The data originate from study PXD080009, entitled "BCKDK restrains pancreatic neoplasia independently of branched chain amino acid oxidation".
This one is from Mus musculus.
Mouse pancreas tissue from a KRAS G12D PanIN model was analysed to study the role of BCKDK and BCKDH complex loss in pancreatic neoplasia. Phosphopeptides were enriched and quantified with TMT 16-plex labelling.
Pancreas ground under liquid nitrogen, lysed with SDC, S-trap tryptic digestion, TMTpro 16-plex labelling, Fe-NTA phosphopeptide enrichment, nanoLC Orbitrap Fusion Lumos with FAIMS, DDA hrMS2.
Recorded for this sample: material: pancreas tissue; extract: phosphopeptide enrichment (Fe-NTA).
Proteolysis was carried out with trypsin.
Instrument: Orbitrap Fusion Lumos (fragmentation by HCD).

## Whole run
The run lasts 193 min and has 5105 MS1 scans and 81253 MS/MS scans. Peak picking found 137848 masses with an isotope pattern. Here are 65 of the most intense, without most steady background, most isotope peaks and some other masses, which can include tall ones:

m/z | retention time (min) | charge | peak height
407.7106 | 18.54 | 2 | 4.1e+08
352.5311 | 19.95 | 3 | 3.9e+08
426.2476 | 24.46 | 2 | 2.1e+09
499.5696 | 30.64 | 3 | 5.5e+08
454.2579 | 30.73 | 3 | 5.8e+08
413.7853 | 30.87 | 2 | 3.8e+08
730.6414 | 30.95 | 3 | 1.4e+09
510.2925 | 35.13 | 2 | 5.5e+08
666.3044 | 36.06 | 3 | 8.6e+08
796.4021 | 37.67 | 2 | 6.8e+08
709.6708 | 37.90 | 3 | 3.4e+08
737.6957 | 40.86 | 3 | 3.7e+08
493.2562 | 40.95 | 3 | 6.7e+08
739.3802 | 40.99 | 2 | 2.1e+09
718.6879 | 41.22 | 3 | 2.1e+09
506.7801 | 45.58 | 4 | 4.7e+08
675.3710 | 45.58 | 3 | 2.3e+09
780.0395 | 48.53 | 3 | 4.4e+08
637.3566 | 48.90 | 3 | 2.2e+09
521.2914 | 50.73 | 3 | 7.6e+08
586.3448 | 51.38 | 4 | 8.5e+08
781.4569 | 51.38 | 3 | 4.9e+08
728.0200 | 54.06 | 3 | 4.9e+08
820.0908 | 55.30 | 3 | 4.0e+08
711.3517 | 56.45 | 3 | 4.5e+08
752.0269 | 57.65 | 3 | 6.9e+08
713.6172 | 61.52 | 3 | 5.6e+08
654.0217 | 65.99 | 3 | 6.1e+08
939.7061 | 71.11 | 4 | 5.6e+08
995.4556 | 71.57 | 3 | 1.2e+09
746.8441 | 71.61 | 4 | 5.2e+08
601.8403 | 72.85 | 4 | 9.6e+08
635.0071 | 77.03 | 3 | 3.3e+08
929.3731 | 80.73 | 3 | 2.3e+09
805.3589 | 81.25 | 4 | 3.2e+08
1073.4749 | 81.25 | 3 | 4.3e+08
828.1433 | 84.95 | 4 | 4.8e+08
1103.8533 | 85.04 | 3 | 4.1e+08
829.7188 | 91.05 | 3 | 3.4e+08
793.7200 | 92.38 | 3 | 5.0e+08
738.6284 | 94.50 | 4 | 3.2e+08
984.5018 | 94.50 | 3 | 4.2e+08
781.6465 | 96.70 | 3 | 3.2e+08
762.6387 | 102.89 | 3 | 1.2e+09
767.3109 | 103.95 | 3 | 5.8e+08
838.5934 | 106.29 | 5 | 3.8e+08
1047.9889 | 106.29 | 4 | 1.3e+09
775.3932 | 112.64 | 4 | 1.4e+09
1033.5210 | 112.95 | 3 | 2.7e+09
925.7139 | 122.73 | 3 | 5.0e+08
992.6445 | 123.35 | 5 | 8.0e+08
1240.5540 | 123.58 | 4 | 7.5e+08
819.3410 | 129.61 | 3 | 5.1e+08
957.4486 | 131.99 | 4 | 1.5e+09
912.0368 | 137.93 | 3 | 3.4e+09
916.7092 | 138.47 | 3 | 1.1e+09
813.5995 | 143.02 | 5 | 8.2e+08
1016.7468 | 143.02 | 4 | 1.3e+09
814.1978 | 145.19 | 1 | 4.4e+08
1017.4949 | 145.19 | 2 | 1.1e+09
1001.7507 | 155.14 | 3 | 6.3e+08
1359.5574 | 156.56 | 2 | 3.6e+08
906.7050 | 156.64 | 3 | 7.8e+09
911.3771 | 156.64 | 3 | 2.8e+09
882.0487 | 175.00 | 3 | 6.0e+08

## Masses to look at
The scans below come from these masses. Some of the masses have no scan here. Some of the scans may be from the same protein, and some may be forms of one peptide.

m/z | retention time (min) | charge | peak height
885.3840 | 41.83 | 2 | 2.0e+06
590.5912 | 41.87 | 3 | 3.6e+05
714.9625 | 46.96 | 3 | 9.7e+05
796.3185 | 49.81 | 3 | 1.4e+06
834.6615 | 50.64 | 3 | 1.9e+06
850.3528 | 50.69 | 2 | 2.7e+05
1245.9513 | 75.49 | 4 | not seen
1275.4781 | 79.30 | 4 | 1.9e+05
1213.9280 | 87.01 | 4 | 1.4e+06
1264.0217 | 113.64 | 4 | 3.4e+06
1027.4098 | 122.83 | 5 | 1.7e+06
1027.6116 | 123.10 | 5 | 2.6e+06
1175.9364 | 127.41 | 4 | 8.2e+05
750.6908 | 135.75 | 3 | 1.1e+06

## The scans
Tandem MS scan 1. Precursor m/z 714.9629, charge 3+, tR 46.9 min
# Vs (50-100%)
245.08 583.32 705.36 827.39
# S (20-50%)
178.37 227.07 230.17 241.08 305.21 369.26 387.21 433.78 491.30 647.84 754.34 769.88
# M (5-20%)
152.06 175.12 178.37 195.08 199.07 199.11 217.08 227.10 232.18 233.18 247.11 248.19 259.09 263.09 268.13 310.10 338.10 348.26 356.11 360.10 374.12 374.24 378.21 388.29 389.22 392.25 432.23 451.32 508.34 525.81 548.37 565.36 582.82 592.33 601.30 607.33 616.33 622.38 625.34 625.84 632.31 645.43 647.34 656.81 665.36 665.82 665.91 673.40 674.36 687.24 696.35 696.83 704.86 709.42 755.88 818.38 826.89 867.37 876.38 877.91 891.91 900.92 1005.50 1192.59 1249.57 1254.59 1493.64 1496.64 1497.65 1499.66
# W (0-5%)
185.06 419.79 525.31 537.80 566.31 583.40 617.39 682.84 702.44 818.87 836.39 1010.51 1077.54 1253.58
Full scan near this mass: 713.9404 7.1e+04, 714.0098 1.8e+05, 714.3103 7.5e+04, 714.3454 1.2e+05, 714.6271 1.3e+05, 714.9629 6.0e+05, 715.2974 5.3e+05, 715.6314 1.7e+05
Peptide matches: {"[+304.2071]-K[+304.2071]EDS[+79.9663]DEDEDEED": "near certain"}
Source protein: Nucleolin (Ncl, P09405)
Annotation: 245.08 = y2-H2O | 583.32 = b5-H3PO4++ | 827.39 = b9-H3PO4++ | 705.36 = b7-H3PO4++ | 647.84 = b6-H3PO4++ | 491.30 = b3++ | 769.88 = b8-H3PO4++ | 754.34 = b7++ | 305.21 = tag ion | 241.08 = internal EE-H2O | 433.78 = b2++ | 369.26 = b1++ | 891.91 = b10-H3PO4++ | 876.38 = b9++ | 632.31 = b5++ | 696.83 = b6++ | 259.09 = internal EE | 374.12 = y3-H2O | 525.81 = b4-H3PO4++ | 867.37 = b9-H2O++ | 360.10 = internal DED | 263.09 = y2 | 818.87 = b8++

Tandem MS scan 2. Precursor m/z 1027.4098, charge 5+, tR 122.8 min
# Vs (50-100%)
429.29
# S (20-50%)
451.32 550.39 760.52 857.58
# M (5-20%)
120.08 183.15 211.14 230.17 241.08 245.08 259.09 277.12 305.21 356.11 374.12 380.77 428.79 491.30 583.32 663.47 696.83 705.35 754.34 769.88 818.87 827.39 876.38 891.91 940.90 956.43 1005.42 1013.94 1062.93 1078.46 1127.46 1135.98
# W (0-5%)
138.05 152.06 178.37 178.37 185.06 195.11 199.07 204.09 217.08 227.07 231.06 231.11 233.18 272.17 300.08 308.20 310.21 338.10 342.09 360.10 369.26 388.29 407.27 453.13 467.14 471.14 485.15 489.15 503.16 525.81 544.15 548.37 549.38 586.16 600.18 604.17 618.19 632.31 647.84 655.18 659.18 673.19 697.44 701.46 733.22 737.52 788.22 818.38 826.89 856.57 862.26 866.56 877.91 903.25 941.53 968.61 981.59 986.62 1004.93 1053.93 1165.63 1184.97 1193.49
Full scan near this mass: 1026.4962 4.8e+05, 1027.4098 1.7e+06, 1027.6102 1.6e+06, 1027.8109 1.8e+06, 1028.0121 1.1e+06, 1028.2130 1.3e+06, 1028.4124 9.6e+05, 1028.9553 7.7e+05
Relative to scan 1, this peptide measures about 2990.15 Da heavier. Shared peaks include that scan's b1++, b3++, b5++, b6++, b7++, b8++ and b9++.
Peptide matches: {"[+304.2071]-K[+304.2071]EDS[+79.9663]DEDEDEEDEDDS[+79.9663]DEDEDDEEEDEFEPPIVK[+304.2071]": "near certain"}
Source protein: Nucleolin (Ncl, P09405)
Annotation: 429.29 = y5++ | 857.58 = y5 | 550.39 = y2 | 451.32 = y1 | 760.52 = y4 | 245.08 = internal ED | 120.08 = F immonium | 380.77 = y4++ | 876.38 = b9++ | 827.39 = b9-H3PO4++ | 183.15 = internal PI-CO | 705.35 = b7-H3PO4++ | 956.43 = b11-H3PO4++ | 1013.94 = b12-H3PO4++ | 891.91 = b10-H3PO4++ | 663.47 = y3 | 1062.93 = b12++ | 940.90 = b10++ | 356.11 = internal EDE-H2O | 818.87 = b8++ | 211.14 = internal PI | 754.34 = b7++ | 1135.98 = b14-H3PO4++ | 374.12 = internal EDE | 583.32 = b5-H3PO4++ | 1127.46 = b13++ | 1005.42 = b11++ | 277.12 = internal EF | 241.08 = internal EE-H2O | 491.30 = b3++ | 769.88 = b8-H3PO4++ | 1078.46 = b13-H3PO4++ | 259.09 = internal EE | 696.83 = b6++ | 305.21 = tag ion | 308.20 = internal PPI | 217.08 = internal ED-CO | 407.27 = internal PPIV | 647.84 = b6-H3PO4++ | 360.10 = internal DED | 489.15 = internal DEDE | 227.07 = internal ED-H2O | 1184.97 = b14++ | 632.31 = b5++ | 981.59 = b3 | 525.81 = b4-H3PO4++ | 1193.49 = b15-H3PO4++ | 369.26 = b1++ | 342.09 = internal DED-H2O | 195.11 = internal PP | 1165.63 = b5-H3PO4 | 737.52 = b1 | 1053.93 = b12-H2O++ | 968.61 = y6-H2O | 503.16 = internal EDEE | 986.62 = y6 | 231.06 = internal DD | 866.56 = b2 | 310.21 = internal PIV

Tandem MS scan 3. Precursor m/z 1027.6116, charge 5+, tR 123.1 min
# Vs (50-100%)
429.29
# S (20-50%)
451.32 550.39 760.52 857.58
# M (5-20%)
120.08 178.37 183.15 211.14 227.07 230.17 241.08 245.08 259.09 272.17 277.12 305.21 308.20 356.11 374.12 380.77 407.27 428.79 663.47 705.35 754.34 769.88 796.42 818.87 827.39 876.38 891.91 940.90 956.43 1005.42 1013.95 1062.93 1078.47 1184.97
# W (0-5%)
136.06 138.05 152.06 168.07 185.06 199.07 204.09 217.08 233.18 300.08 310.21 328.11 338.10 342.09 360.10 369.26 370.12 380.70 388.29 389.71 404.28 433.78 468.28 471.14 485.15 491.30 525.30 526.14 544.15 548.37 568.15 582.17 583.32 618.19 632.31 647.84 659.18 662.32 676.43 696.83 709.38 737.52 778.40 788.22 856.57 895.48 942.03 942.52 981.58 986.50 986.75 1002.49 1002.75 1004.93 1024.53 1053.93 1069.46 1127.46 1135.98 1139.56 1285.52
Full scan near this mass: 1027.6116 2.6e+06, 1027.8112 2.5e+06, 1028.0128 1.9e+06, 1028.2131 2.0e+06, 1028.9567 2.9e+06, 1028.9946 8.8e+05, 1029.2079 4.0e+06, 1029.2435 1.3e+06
Peptide matches: {"[+304.2071]-K[+304.2071]EDS[+79.9663]DEDEDEEDEDDS[+79.9663]DEDEDDEEEDEFEPPIVK[+304.2071] as its M+1 isotope": "near certain"}
Source protein: Nucleolin (Ncl, P09405)
Annotation: 429.29 = y5++ | 451.32 = y1 | 857.58 = y5 | 550.39 = y2 | 760.52 = y4 | 380.77 = y4++ | 245.08 = internal ED | 120.08 = F immonium | 827.39 = b9-H3PO4++ | 183.15 = internal PI-CO | 1013.95 = b12-H3PO4++ | 876.38 = b9++ | 663.47 = y3 | 356.11 = internal EDE-H2O | 1005.42 = b11++ | 754.34 = b7++ | 705.35 = b7-H3PO4++ | 940.90 = b10++ | 769.88 = b8-H3PO4++ | 818.87 = b8++ | 1184.97 = b14++ | 277.12 = internal EF | 305.21 = tag ion | 1078.47 = b13-H3PO4++ | 956.43 = b11-H3PO4++ | 891.91 = b10-H3PO4++ | 241.08 = internal EE-H2O | 1062.93 = b12++ | 211.14 = internal PI | 374.12 = internal EDE | 308.20 = internal PPI | 259.09 = internal EE | 407.27 = internal PPIV | 227.07 = internal ED-H2O | 217.08 = internal ED-CO | 491.30 = b3++ | 1135.98 = b14-H3PO4++ | 632.31 = b5++ | 360.10 = internal DED | 1127.46 = b13++ | 583.32 = b5-H3PO4++ | 696.83 = b6++ | 342.09 = internal DED-H2O | 1053.93 = b12-H2O++ | 981.58 = b3 | 369.26 = b1++ | 647.84 = b6-H3PO4++ | 737.52 = b1 | 433.78 = b2++ | 310.21 = internal PIV

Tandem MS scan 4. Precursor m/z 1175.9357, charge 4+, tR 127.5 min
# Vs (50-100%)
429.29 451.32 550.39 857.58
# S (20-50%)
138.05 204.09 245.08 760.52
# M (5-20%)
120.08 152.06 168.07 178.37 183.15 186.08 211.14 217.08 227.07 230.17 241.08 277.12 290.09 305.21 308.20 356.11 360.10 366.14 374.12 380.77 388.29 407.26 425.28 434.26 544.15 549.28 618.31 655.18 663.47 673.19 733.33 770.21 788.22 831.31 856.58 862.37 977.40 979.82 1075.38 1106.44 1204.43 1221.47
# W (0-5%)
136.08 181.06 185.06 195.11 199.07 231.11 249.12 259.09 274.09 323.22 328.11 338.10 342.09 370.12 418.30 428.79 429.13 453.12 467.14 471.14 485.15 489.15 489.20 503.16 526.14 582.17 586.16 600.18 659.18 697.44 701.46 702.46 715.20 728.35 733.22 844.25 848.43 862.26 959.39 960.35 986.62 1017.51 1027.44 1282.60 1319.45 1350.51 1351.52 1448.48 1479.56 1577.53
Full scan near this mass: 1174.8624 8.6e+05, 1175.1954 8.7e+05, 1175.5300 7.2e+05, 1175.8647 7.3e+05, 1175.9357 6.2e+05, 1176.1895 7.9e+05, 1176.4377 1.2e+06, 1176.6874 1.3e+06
Compared with scan 2, this peptide measures about 432.30 Da lighter. Recurring here: that scan's y1, y2, y3, y4, y4++, y5, y5++ and y6. Moved by the same mass: scan 2's b2 to 434.26 (b1 here), b3 to 549.28 (b2 here).
Peptide matches: {"[+304.2071]-EDS[+79.9663]DEDEDEEDEDDS[+79.9663]DEDEDDEEEDEFEPPIVK[+304.2071]": "near certain"}
Source protein: Nucleolin (Ncl, P09405)
Annotation: 429.29 = y5++ | 857.58 = y5 | 550.39 = y2 | 451.32 = y1 | 760.52 = y4 | 245.08 = internal DE | 380.77 = y4++ | 120.08 = F immonium | 663.47 = y3 | 183.15 = internal PI-CO | 977.40 = b6-H3PO4 | 356.11 = internal EDE-H2O | 733.33 = b4-H3PO4 | 1221.47 = b8-H3PO4 | 434.26 = b1 | 241.08 = internal EE-H2O | 211.14 = internal PI | 1075.38 = b6 | 360.10 = internal DED | 1106.44 = b7-H3PO4 | 374.12 = internal EDE | 407.26 = internal PPIV | 549.28 = b2 | 308.20 = internal PPI | 227.07 = internal DE-H2O | 277.12 = internal EF | 862.37 = b5-H3PO4 | 305.21 = tag ion | 217.08 = internal DE-CO | 1204.43 = b7 | 831.31 = b4 | 618.31 = b3-H3PO4 | 489.15 = internal DEDE | 1351.52 = b9-H3PO4 M+1 | 342.09 = internal DED-H2O | 503.16 = internal EDEE | 259.09 = internal EE | 960.35 = b5 | 1350.51 = b9-H3PO4 | 249.12 = internal EF-CO | 1479.56 = b10-H3PO4 | 1448.48 = b9 | 195.11 = internal PP | 1319.45 = b8 | 986.62 = y6 | 1577.53 = b10

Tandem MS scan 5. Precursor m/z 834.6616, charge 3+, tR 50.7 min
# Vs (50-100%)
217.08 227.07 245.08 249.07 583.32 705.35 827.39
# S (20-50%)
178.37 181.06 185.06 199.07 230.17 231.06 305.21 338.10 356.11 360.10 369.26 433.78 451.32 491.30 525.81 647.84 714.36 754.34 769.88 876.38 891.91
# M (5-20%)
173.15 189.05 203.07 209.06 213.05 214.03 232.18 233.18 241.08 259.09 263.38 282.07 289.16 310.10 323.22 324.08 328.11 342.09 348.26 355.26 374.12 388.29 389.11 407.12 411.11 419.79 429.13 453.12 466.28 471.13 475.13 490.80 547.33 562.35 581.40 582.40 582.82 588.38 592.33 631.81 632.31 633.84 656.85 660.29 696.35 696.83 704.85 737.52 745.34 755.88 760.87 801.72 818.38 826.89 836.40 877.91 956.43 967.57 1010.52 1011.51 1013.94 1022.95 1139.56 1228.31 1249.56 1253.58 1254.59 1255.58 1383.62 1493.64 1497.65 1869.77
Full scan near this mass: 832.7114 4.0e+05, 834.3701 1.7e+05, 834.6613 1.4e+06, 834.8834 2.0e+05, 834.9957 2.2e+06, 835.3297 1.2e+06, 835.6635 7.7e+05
Against scan 1, the neutral mass is about 359.10 Da heavier. The peaks in common include scan 1's b1++, b2++, b3++, b5++, b6++, b7++ and b9++.
Peptide matches: {"[+304.2071]-K[+304.2071]EDS[+79.9663]DEDEDEEDEDD": "near certain"}
Source protein: Nucleolin (Ncl, P09405)
Annotation: 827.39 = b9-H3PO4++ | 705.35 = b7-H3PO4++ | 583.32 = b5-H3PO4++ | 249.07 = y2 | 360.10 = y3-H2O | 769.88 = b8-H3PO4++ | 491.30 = b3++ | 433.78 = b2++ | 356.11 = internal EDE-H2O | 305.21 = tag ion | 891.91 = b10-H3PO4++ | 525.81 = b4-H3PO4++ | 754.34 = b7++ | 876.38 = b9++ | 231.06 = y2-H2O | 369.26 = b1++ | 647.84 = b6-H3PO4++ | 632.31 = b5++ | 475.13 = y4-H2O | 745.34 = b7-H2O++ | 1013.94 = b12-H3PO4++ | 737.52 = b1 | 956.43 = b11-H3PO4++ | 374.12 = internal EDE | 696.83 = b6++

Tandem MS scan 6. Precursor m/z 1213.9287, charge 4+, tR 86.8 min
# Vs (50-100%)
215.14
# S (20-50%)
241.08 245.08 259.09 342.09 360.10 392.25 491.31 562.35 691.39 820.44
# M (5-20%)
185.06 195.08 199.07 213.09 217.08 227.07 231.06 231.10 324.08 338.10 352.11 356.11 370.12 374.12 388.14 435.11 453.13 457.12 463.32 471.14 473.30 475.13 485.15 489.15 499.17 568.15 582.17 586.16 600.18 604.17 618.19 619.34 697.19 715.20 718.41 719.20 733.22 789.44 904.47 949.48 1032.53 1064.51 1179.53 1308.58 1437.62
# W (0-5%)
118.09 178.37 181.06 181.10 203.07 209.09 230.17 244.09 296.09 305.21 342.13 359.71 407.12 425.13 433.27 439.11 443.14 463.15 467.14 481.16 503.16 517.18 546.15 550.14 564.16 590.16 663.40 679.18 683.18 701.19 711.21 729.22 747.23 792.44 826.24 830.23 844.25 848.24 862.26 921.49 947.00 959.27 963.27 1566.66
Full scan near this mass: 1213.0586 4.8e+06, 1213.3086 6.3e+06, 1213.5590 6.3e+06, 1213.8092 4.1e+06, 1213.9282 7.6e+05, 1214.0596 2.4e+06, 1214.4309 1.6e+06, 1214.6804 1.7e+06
Peptide matches: {"[+304.2071]-SVAEEEDDEEEDEDDEDEDDEEEDDEDDDEEEEEEEPV": "very likely"}
Source protein: Nucleolin (Ncl, P09405)
Annotation: 215.14 = y2 | 691.39 = b4 | 562.35 = b3 | 820.44 = b5 | 491.31 = b2 | 360.10 = internal EDD | 342.09 = internal EDD-H2O | 392.25 = b1 | 356.11 = internal EED-H2O | 1179.53 = b8 | 949.48 = b6 | 1064.51 = b7 | 370.12 = internal EEE-H2O | 489.15 = internal EEDD | 475.13 = internal DEDD | 388.14 = internal EEE | 1308.58 = b9 | 374.12 = internal EED | 1437.62 = b10 | 463.32 = a2 | 473.30 = b2-H2O | 663.40 = a4 | 792.44 = a5 | 305.21 = tag ion | 503.16 = internal EEED | 118.09 = y1 | 517.18 = internal EEEE | 1566.66 = b11 | 921.49 = a6

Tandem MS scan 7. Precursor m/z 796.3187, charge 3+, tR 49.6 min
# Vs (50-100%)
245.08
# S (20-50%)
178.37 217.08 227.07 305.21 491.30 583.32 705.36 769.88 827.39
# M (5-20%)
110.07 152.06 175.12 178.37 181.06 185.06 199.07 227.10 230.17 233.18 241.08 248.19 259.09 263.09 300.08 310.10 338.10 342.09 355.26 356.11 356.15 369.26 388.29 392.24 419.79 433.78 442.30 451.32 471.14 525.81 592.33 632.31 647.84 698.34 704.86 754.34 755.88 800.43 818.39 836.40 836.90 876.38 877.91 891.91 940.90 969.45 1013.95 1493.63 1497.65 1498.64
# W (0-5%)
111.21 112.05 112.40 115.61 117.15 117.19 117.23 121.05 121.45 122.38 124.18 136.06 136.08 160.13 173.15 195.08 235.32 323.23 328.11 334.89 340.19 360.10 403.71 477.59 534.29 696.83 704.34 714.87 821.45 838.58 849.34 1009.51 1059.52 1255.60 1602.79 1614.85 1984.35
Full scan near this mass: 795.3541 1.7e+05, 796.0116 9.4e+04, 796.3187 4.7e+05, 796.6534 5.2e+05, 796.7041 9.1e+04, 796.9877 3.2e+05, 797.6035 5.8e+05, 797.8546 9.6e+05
Compared with scan 5, the neutral mass is about 115.03 Da lighter. The peaks in common include that scan's b1++, b2++, b3++, b5++, b6++, b7++ and b9++.
Peptide matches: {"[+304.2071]-K[+304.2071]EDS[+79.9663]DEDEDEEDED": "near certain"}
Source protein: Nucleolin (Ncl, P09405)
Annotation: 245.08 = y2-H2O | 705.36 = b7-H3PO4++ | 827.39 = b9-H3PO4++ | 583.32 = b5-H3PO4++ | 491.30 = b3++ | 769.88 = b8-H3PO4++ | 305.21 = tag ion | 891.91 = b10-H3PO4++ | 647.84 = b6-H3PO4++ | 241.08 = internal EE-H2O | 632.31 = b5++ | 433.78 = b2++ | 525.81 = b4-H3PO4++ | 876.38 = b9++ | 754.34 = b7++ | 369.26 = b1++ | 1013.95 = b12-H3PO4++ | 940.90 = b10++ | 263.09 = y2 | 259.09 = internal EE | 360.10 = y3-H2O | 696.83 = b6++

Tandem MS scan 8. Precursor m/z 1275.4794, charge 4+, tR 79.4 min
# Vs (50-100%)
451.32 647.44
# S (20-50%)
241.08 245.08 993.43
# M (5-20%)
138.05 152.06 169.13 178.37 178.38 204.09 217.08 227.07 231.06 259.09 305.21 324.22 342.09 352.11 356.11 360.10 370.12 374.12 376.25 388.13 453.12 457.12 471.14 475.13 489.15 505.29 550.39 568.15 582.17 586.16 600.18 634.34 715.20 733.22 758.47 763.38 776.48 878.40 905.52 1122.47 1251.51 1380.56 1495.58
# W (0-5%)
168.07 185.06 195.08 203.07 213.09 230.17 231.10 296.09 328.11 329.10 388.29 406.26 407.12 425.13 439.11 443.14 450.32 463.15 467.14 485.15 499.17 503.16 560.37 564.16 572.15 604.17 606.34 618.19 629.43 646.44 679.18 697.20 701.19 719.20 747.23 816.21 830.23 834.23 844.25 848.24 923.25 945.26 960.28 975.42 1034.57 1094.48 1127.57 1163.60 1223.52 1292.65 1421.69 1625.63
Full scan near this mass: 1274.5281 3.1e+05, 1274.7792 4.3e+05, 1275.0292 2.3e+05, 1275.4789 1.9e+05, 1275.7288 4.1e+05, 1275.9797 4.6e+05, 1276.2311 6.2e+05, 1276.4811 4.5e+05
Peptide matches: {"[+304.2071]-AEEEDDEEEDEDDEDEDDEEEDDEDDDEEEEEEEPVK[+304.2071]": "near certain"}
Source protein: Nucleolin (Ncl, P09405)
Annotation: 647.44 = y3 | 451.32 = y1 | 993.43 = b6 | 245.08 = internal ED | 241.08 = internal EE-H2O | 259.09 = internal EE | 360.10 = internal EDD | 1122.47 = b7 | 550.39 = y2 | 878.40 = b5 | 342.09 = internal EDD-H2O | 1251.51 = b8 | 634.34 = b3 | 376.25 = b1 | 763.38 = b4 | 505.29 = b2 | 758.47 = y4-H2O | 1380.56 = b9 | 324.22 = y3++ | 356.11 = internal EED-H2O | 374.12 = internal EED | 370.12 = internal EEE-H2O | 231.06 = internal DD | 475.13 = internal DEDD | 776.48 = y4 | 489.15 = internal EEDD | 905.52 = y5 | 227.07 = internal ED-H2O | 388.13 = internal EEE | 1495.58 = b10 | 305.21 = tag ion | 217.08 = internal ED-CO | 1034.57 = y6 | 1292.65 = y8 | 203.07 = internal DD-CO | 1163.60 = y7 | 1223.52 = a8 | 1094.48 = a7 | 503.16 = internal EEED | 629.43 = y3-H2O | 231.10 = internal EE-CO | 1421.69 = y9 | 606.34 = a3 | 975.42 = b6-H2O

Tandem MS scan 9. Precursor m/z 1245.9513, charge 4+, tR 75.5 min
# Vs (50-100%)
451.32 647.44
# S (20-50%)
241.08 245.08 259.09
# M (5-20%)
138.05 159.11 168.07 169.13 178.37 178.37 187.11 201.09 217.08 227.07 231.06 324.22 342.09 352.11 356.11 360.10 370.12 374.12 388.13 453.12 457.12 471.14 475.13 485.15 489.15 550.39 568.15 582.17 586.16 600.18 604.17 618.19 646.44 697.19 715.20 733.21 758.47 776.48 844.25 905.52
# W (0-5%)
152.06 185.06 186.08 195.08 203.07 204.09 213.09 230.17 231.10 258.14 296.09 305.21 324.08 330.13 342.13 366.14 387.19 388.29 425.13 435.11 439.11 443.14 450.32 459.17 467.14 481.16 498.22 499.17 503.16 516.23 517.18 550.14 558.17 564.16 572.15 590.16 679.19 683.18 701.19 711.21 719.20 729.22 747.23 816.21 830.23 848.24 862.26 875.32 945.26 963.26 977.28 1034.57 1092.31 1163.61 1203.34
Against scan 8, the neutral mass is about 118.11 Da lighter. The peaks in common include scan 8's y1, y2, y3, y3++, y4, y5, y6 and y7. Shifted by that mass: that scan's b1 to 258.14 (b3 here), b2 to 387.19 (b4 here), b3 to 516.23 (b5 here), b6 to 875.32 (b8 here).
Peptide matches: {"SVAEEEDDEEEDEDDEDEDDEEEDDEDDDEEEEEEEPVK[+304.2071]": "very likely"}
Source protein: Nucleolin (Ncl, P09405)
Annotation: 647.44 = y3 | 451.32 = y1 | 550.39 = y2 | 360.10 = internal EDD | 324.22 = y3++ | 342.09 = internal EDD-H2O | 489.15 = internal EEDD | 370.12 = internal EEE-H2O | 356.11 = internal EED-H2O | 374.12 = internal EED | 776.48 = y4 | 475.13 = internal DEDD | 388.13 = internal EEE | 758.47 = y4-H2O | 905.52 = y5 | 187.11 = b2 | 159.11 = a2 | 1034.57 = y6 | 330.13 = internal AEE | 503.16 = internal EEED | 258.14 = b3 | 305.21 = tag ion | 1163.61 = y7 | 498.22 = b5-H2O | 459.17 = internal AEEE | 517.18 = internal EEEE | 516.23 = b5 | 387.19 = b4 | 875.32 = b8

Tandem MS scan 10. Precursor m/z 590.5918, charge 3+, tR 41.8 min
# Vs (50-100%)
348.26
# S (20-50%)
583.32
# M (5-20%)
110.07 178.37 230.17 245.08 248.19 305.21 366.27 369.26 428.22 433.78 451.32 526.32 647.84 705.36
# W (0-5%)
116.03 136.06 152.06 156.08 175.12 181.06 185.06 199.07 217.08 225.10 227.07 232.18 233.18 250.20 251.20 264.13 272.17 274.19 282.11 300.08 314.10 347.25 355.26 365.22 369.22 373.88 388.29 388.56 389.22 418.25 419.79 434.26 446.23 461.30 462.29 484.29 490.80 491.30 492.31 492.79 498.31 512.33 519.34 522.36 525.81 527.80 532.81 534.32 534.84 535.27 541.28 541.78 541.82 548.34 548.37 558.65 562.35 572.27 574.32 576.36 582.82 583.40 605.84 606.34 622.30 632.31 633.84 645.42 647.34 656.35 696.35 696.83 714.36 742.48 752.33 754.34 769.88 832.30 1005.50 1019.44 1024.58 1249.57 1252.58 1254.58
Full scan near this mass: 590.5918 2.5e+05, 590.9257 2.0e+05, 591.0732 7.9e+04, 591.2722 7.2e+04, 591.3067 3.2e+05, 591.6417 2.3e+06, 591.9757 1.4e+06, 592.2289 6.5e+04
Against scan 1, this peptide measures about 373.11 Da lighter. Recurring here: that scan's b1++, b2++, b3++, b5++, b6++ and b7++.
Peptide matches: {"[+304.2071]-K[+304.2071]EDS[+79.9663]DEDED": "near certain"}
Source protein: Nucleolin (Ncl, P09405)
Annotation: 583.32 = b5-H3PO4++ | 705.36 = b7-H3PO4++ | 245.08 = y2-H2O | 647.84 = b6-H3PO4++ | 369.26 = b1++ | 433.78 = b2++ | 305.21 = tag ion | 754.34 = b7++ | 491.30 = b3++ | 769.88 = b8-H3PO4++ | 696.83 = b6++ | 116.03 = y1-H2O | 525.81 = b4-H3PO4++ | 632.31 = b5++

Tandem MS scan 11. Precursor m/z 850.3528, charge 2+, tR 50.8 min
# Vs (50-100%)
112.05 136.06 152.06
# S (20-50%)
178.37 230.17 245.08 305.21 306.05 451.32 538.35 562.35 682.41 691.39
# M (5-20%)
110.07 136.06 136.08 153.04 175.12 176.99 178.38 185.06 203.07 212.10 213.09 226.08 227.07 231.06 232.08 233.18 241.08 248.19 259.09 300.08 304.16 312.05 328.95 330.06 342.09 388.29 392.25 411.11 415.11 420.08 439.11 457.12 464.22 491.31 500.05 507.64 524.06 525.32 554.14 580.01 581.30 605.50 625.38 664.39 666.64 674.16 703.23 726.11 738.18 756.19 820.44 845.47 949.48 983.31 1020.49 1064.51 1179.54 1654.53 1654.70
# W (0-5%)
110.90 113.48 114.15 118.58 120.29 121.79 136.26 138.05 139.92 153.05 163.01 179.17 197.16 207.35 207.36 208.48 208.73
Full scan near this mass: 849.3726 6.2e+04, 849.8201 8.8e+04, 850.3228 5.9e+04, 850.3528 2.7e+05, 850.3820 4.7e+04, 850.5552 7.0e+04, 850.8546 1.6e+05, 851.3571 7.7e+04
Compared with scan 6, this peptide measures about 3152.99 Da lighter. Recurring here: that scan's b1, b2, b3, b4, b5, b6, b7 and b8.
Peptide matches: {"[+304.2071]-SVAEEEDDEEED": "very likely"}
Source protein: Nucleolin (Ncl, P09405)
Annotation: 305.21 = tag ion | 691.39 = b4 | 562.35 = b3 | 245.08 = y2-H2O | 392.25 = b1 | 820.44 = b5 | 491.31 = b2 | 949.48 = b6 | 1179.54 = b8 | 1064.51 = b7

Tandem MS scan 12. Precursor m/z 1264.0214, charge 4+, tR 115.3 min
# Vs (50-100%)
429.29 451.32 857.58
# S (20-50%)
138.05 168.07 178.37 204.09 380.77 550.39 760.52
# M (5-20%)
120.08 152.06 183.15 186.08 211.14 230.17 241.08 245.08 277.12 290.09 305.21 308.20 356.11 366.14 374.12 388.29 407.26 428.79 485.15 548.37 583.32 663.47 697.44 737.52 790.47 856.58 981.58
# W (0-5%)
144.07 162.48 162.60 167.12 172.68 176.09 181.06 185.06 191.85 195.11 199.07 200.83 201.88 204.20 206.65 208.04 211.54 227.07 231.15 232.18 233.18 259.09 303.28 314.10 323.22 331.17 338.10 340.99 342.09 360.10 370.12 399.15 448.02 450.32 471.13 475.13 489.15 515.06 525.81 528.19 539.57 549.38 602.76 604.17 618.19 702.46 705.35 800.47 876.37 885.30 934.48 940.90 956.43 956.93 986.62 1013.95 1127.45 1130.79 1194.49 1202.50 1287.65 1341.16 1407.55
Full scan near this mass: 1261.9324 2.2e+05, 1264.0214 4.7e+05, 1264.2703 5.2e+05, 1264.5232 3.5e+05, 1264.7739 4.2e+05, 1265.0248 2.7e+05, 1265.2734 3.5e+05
Against scan 2, this peptide measures about 79.96 Da lighter. Recurring here: scan 2's y1, y2, y3, y4, y4++, y5, y5++ and y6.
Peptide matches: {"[+304.2071]-K[+304.2071]EDS[+79.9663]DEDEDEEDEDDSDEDEDDEEEDEFEPPIVK[+304.2071]": "very likely"}
Source protein: Nucleolin (Ncl, P09405)
Annotation: 429.29 = y5++ | 857.58 = y5 | 451.32 = y1 | 550.39 = y2 | 760.52 = y4 | 380.77 = y4++ | 183.15 = internal PI-CO | 663.47 = y3 | 211.14 = internal PI | 305.21 = tag ion | 245.08 = internal ED | 120.08 = F immonium | 241.08 = internal EE-H2O | 981.58 = b3 | 407.26 = internal PPIV | 308.20 = internal PPI | 277.12 = internal EF | 356.11 = internal EDE-H2O | 583.32 = b5-H3PO4++ | 374.12 = internal EDE | 737.52 = b1 | 1013.95 = b12-H3PO4++ | 956.93 = b11-H3PO4++ M+1 | 525.81 = b4-H3PO4++ | 489.15 = internal DEDE | 342.09 = internal DED-H2O | 986.62 = y6 | 1127.45 = b13++ | 360.10 = internal DED | 705.35 = b7-H3PO4++ | 940.90 = b10++ | 195.11 = internal PP | 876.37 = b9++ | 475.13 = internal DEDD | 227.07 = internal ED-H2O | 956.43 = b11-H3PO4++ | 259.09 = internal EE | 167.12 = internal PP-CO

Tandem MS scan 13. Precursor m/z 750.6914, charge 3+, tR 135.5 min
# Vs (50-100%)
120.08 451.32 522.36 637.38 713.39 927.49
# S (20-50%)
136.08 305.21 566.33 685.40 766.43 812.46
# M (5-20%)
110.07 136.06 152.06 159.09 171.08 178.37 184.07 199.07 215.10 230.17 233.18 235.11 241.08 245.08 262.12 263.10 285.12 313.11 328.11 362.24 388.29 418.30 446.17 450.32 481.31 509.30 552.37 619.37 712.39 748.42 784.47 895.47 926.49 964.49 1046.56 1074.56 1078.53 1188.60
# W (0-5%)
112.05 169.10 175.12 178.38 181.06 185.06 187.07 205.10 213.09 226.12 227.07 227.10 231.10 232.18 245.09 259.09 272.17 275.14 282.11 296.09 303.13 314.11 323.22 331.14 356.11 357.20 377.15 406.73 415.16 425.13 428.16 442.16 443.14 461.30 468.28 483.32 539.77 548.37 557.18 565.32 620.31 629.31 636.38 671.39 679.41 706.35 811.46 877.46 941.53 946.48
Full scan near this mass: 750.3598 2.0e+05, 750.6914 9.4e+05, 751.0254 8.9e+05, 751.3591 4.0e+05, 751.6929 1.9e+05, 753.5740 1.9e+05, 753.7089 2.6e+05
Peptide matches: {"[+304.2071]-GFGFVDFNS[+79.9663]EEDAK[+304.2071]": "near certain"}
Source protein: Nucleolin (Ncl, P09405)
Annotation: 451.32 = y1 | 713.39 = b4 | 927.49 = b6 | 120.08 = F immonium | 522.36 = y2 | 637.38 = y3 | 566.33 = b3 | 812.46 = b5 | 766.43 = y4 | 685.40 = a4 | 305.21 = tag ion | 509.30 = b2 | 1074.56 = b7 | 362.24 = b1 | 235.11 = internal DF-CO | 748.42 = y4-H2O | 1188.60 = b8 | 784.47 = a5 | 262.12 = internal FN | 1046.56 = a7 | 964.49 = y6-H3PO4 | 215.10 = internal VD | 1078.53 = y7-H3PO4 | 241.08 = internal EE-H2O | 895.47 = y5 | 481.31 = a2 | 619.37 = y3-H2O | 245.08 = internal ED | 263.10 = internal DF | 877.46 = y5-H2O | 227.07 = internal ED-H2O | 259.09 = internal EE | 205.10 = internal FG | 539.77 = y7-H3PO4++ | 187.07 = internal DA | 231.10 = internal EE-CO | 377.15 = internal DFN

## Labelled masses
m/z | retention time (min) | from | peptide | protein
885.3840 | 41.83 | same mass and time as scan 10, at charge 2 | [+304.2071]-K[+304.2071]EDS[+79.9663]DEDED | Ncl
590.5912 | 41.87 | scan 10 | [+304.2071]-K[+304.2071]EDS[+79.9663]DEDED | Ncl
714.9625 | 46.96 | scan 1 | [+304.2071]-K[+304.2071]EDS[+79.9663]DEDEDEED | Ncl
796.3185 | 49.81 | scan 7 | [+304.2071]-K[+304.2071]EDS[+79.9663]DEDEDEEDED | Ncl
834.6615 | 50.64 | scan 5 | [+304.2071]-K[+304.2071]EDS[+79.9663]DEDEDEEDEDD | Ncl
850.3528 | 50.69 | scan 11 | [+304.2071]-SVAEEEDDEEED | Ncl
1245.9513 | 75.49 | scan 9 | SVAEEEDDEEEDEDDEDEDDEEEDDEDDDEEEEEEEPVK[+304.2071] | Ncl
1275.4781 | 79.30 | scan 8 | [+304.2071]-AEEEDDEEEDEDDEDEDDEEEDDEDDDEEEEEEEPVK[+304.2071] | Ncl
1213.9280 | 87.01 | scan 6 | [+304.2071]-SVAEEEDDEEEDEDDEDEDDEEEDDEDDDEEEEEEEPV | Ncl
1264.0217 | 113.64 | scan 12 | [+304.2071]-K[+304.2071]EDS[+79.9663]DEDEDEEDEDDSDEDEDDEEEDEFEPPIVK[+304.2071] | Ncl
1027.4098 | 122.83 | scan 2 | [+304.2071]-K[+304.2071]EDS[+79.9663]DEDEDEEDEDDS[+79.9663]DEDEDDEEEDEFEPPIVK[+304.2071] | Ncl
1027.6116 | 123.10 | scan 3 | [+304.2071]-K[+304.2071]EDS[+79.9663]DEDEDEEDEDDS[+79.9663]DEDEDDEEEDEFEPPIVK[+304.2071] as its M+1 isotope | Ncl
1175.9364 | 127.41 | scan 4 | [+304.2071]-EDS[+79.9663]DEDEDEEDEDDS[+79.9663]DEDEDDEEEDEFEPPIVK[+304.2071] | Ncl
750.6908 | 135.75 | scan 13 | [+304.2071]-GFGFVDFNS[+79.9663]EEDAK[+304.2071] | Ncl

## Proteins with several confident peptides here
- Scans 1, 2, 3, 4, 5, 6, 7, 8, 9, 10, 11, 12 and 13: 11 peptides of Nucleolin (Ncl, P09405). These scans cover residues 142-175, 238-276 and 608-621 of its 707 residues.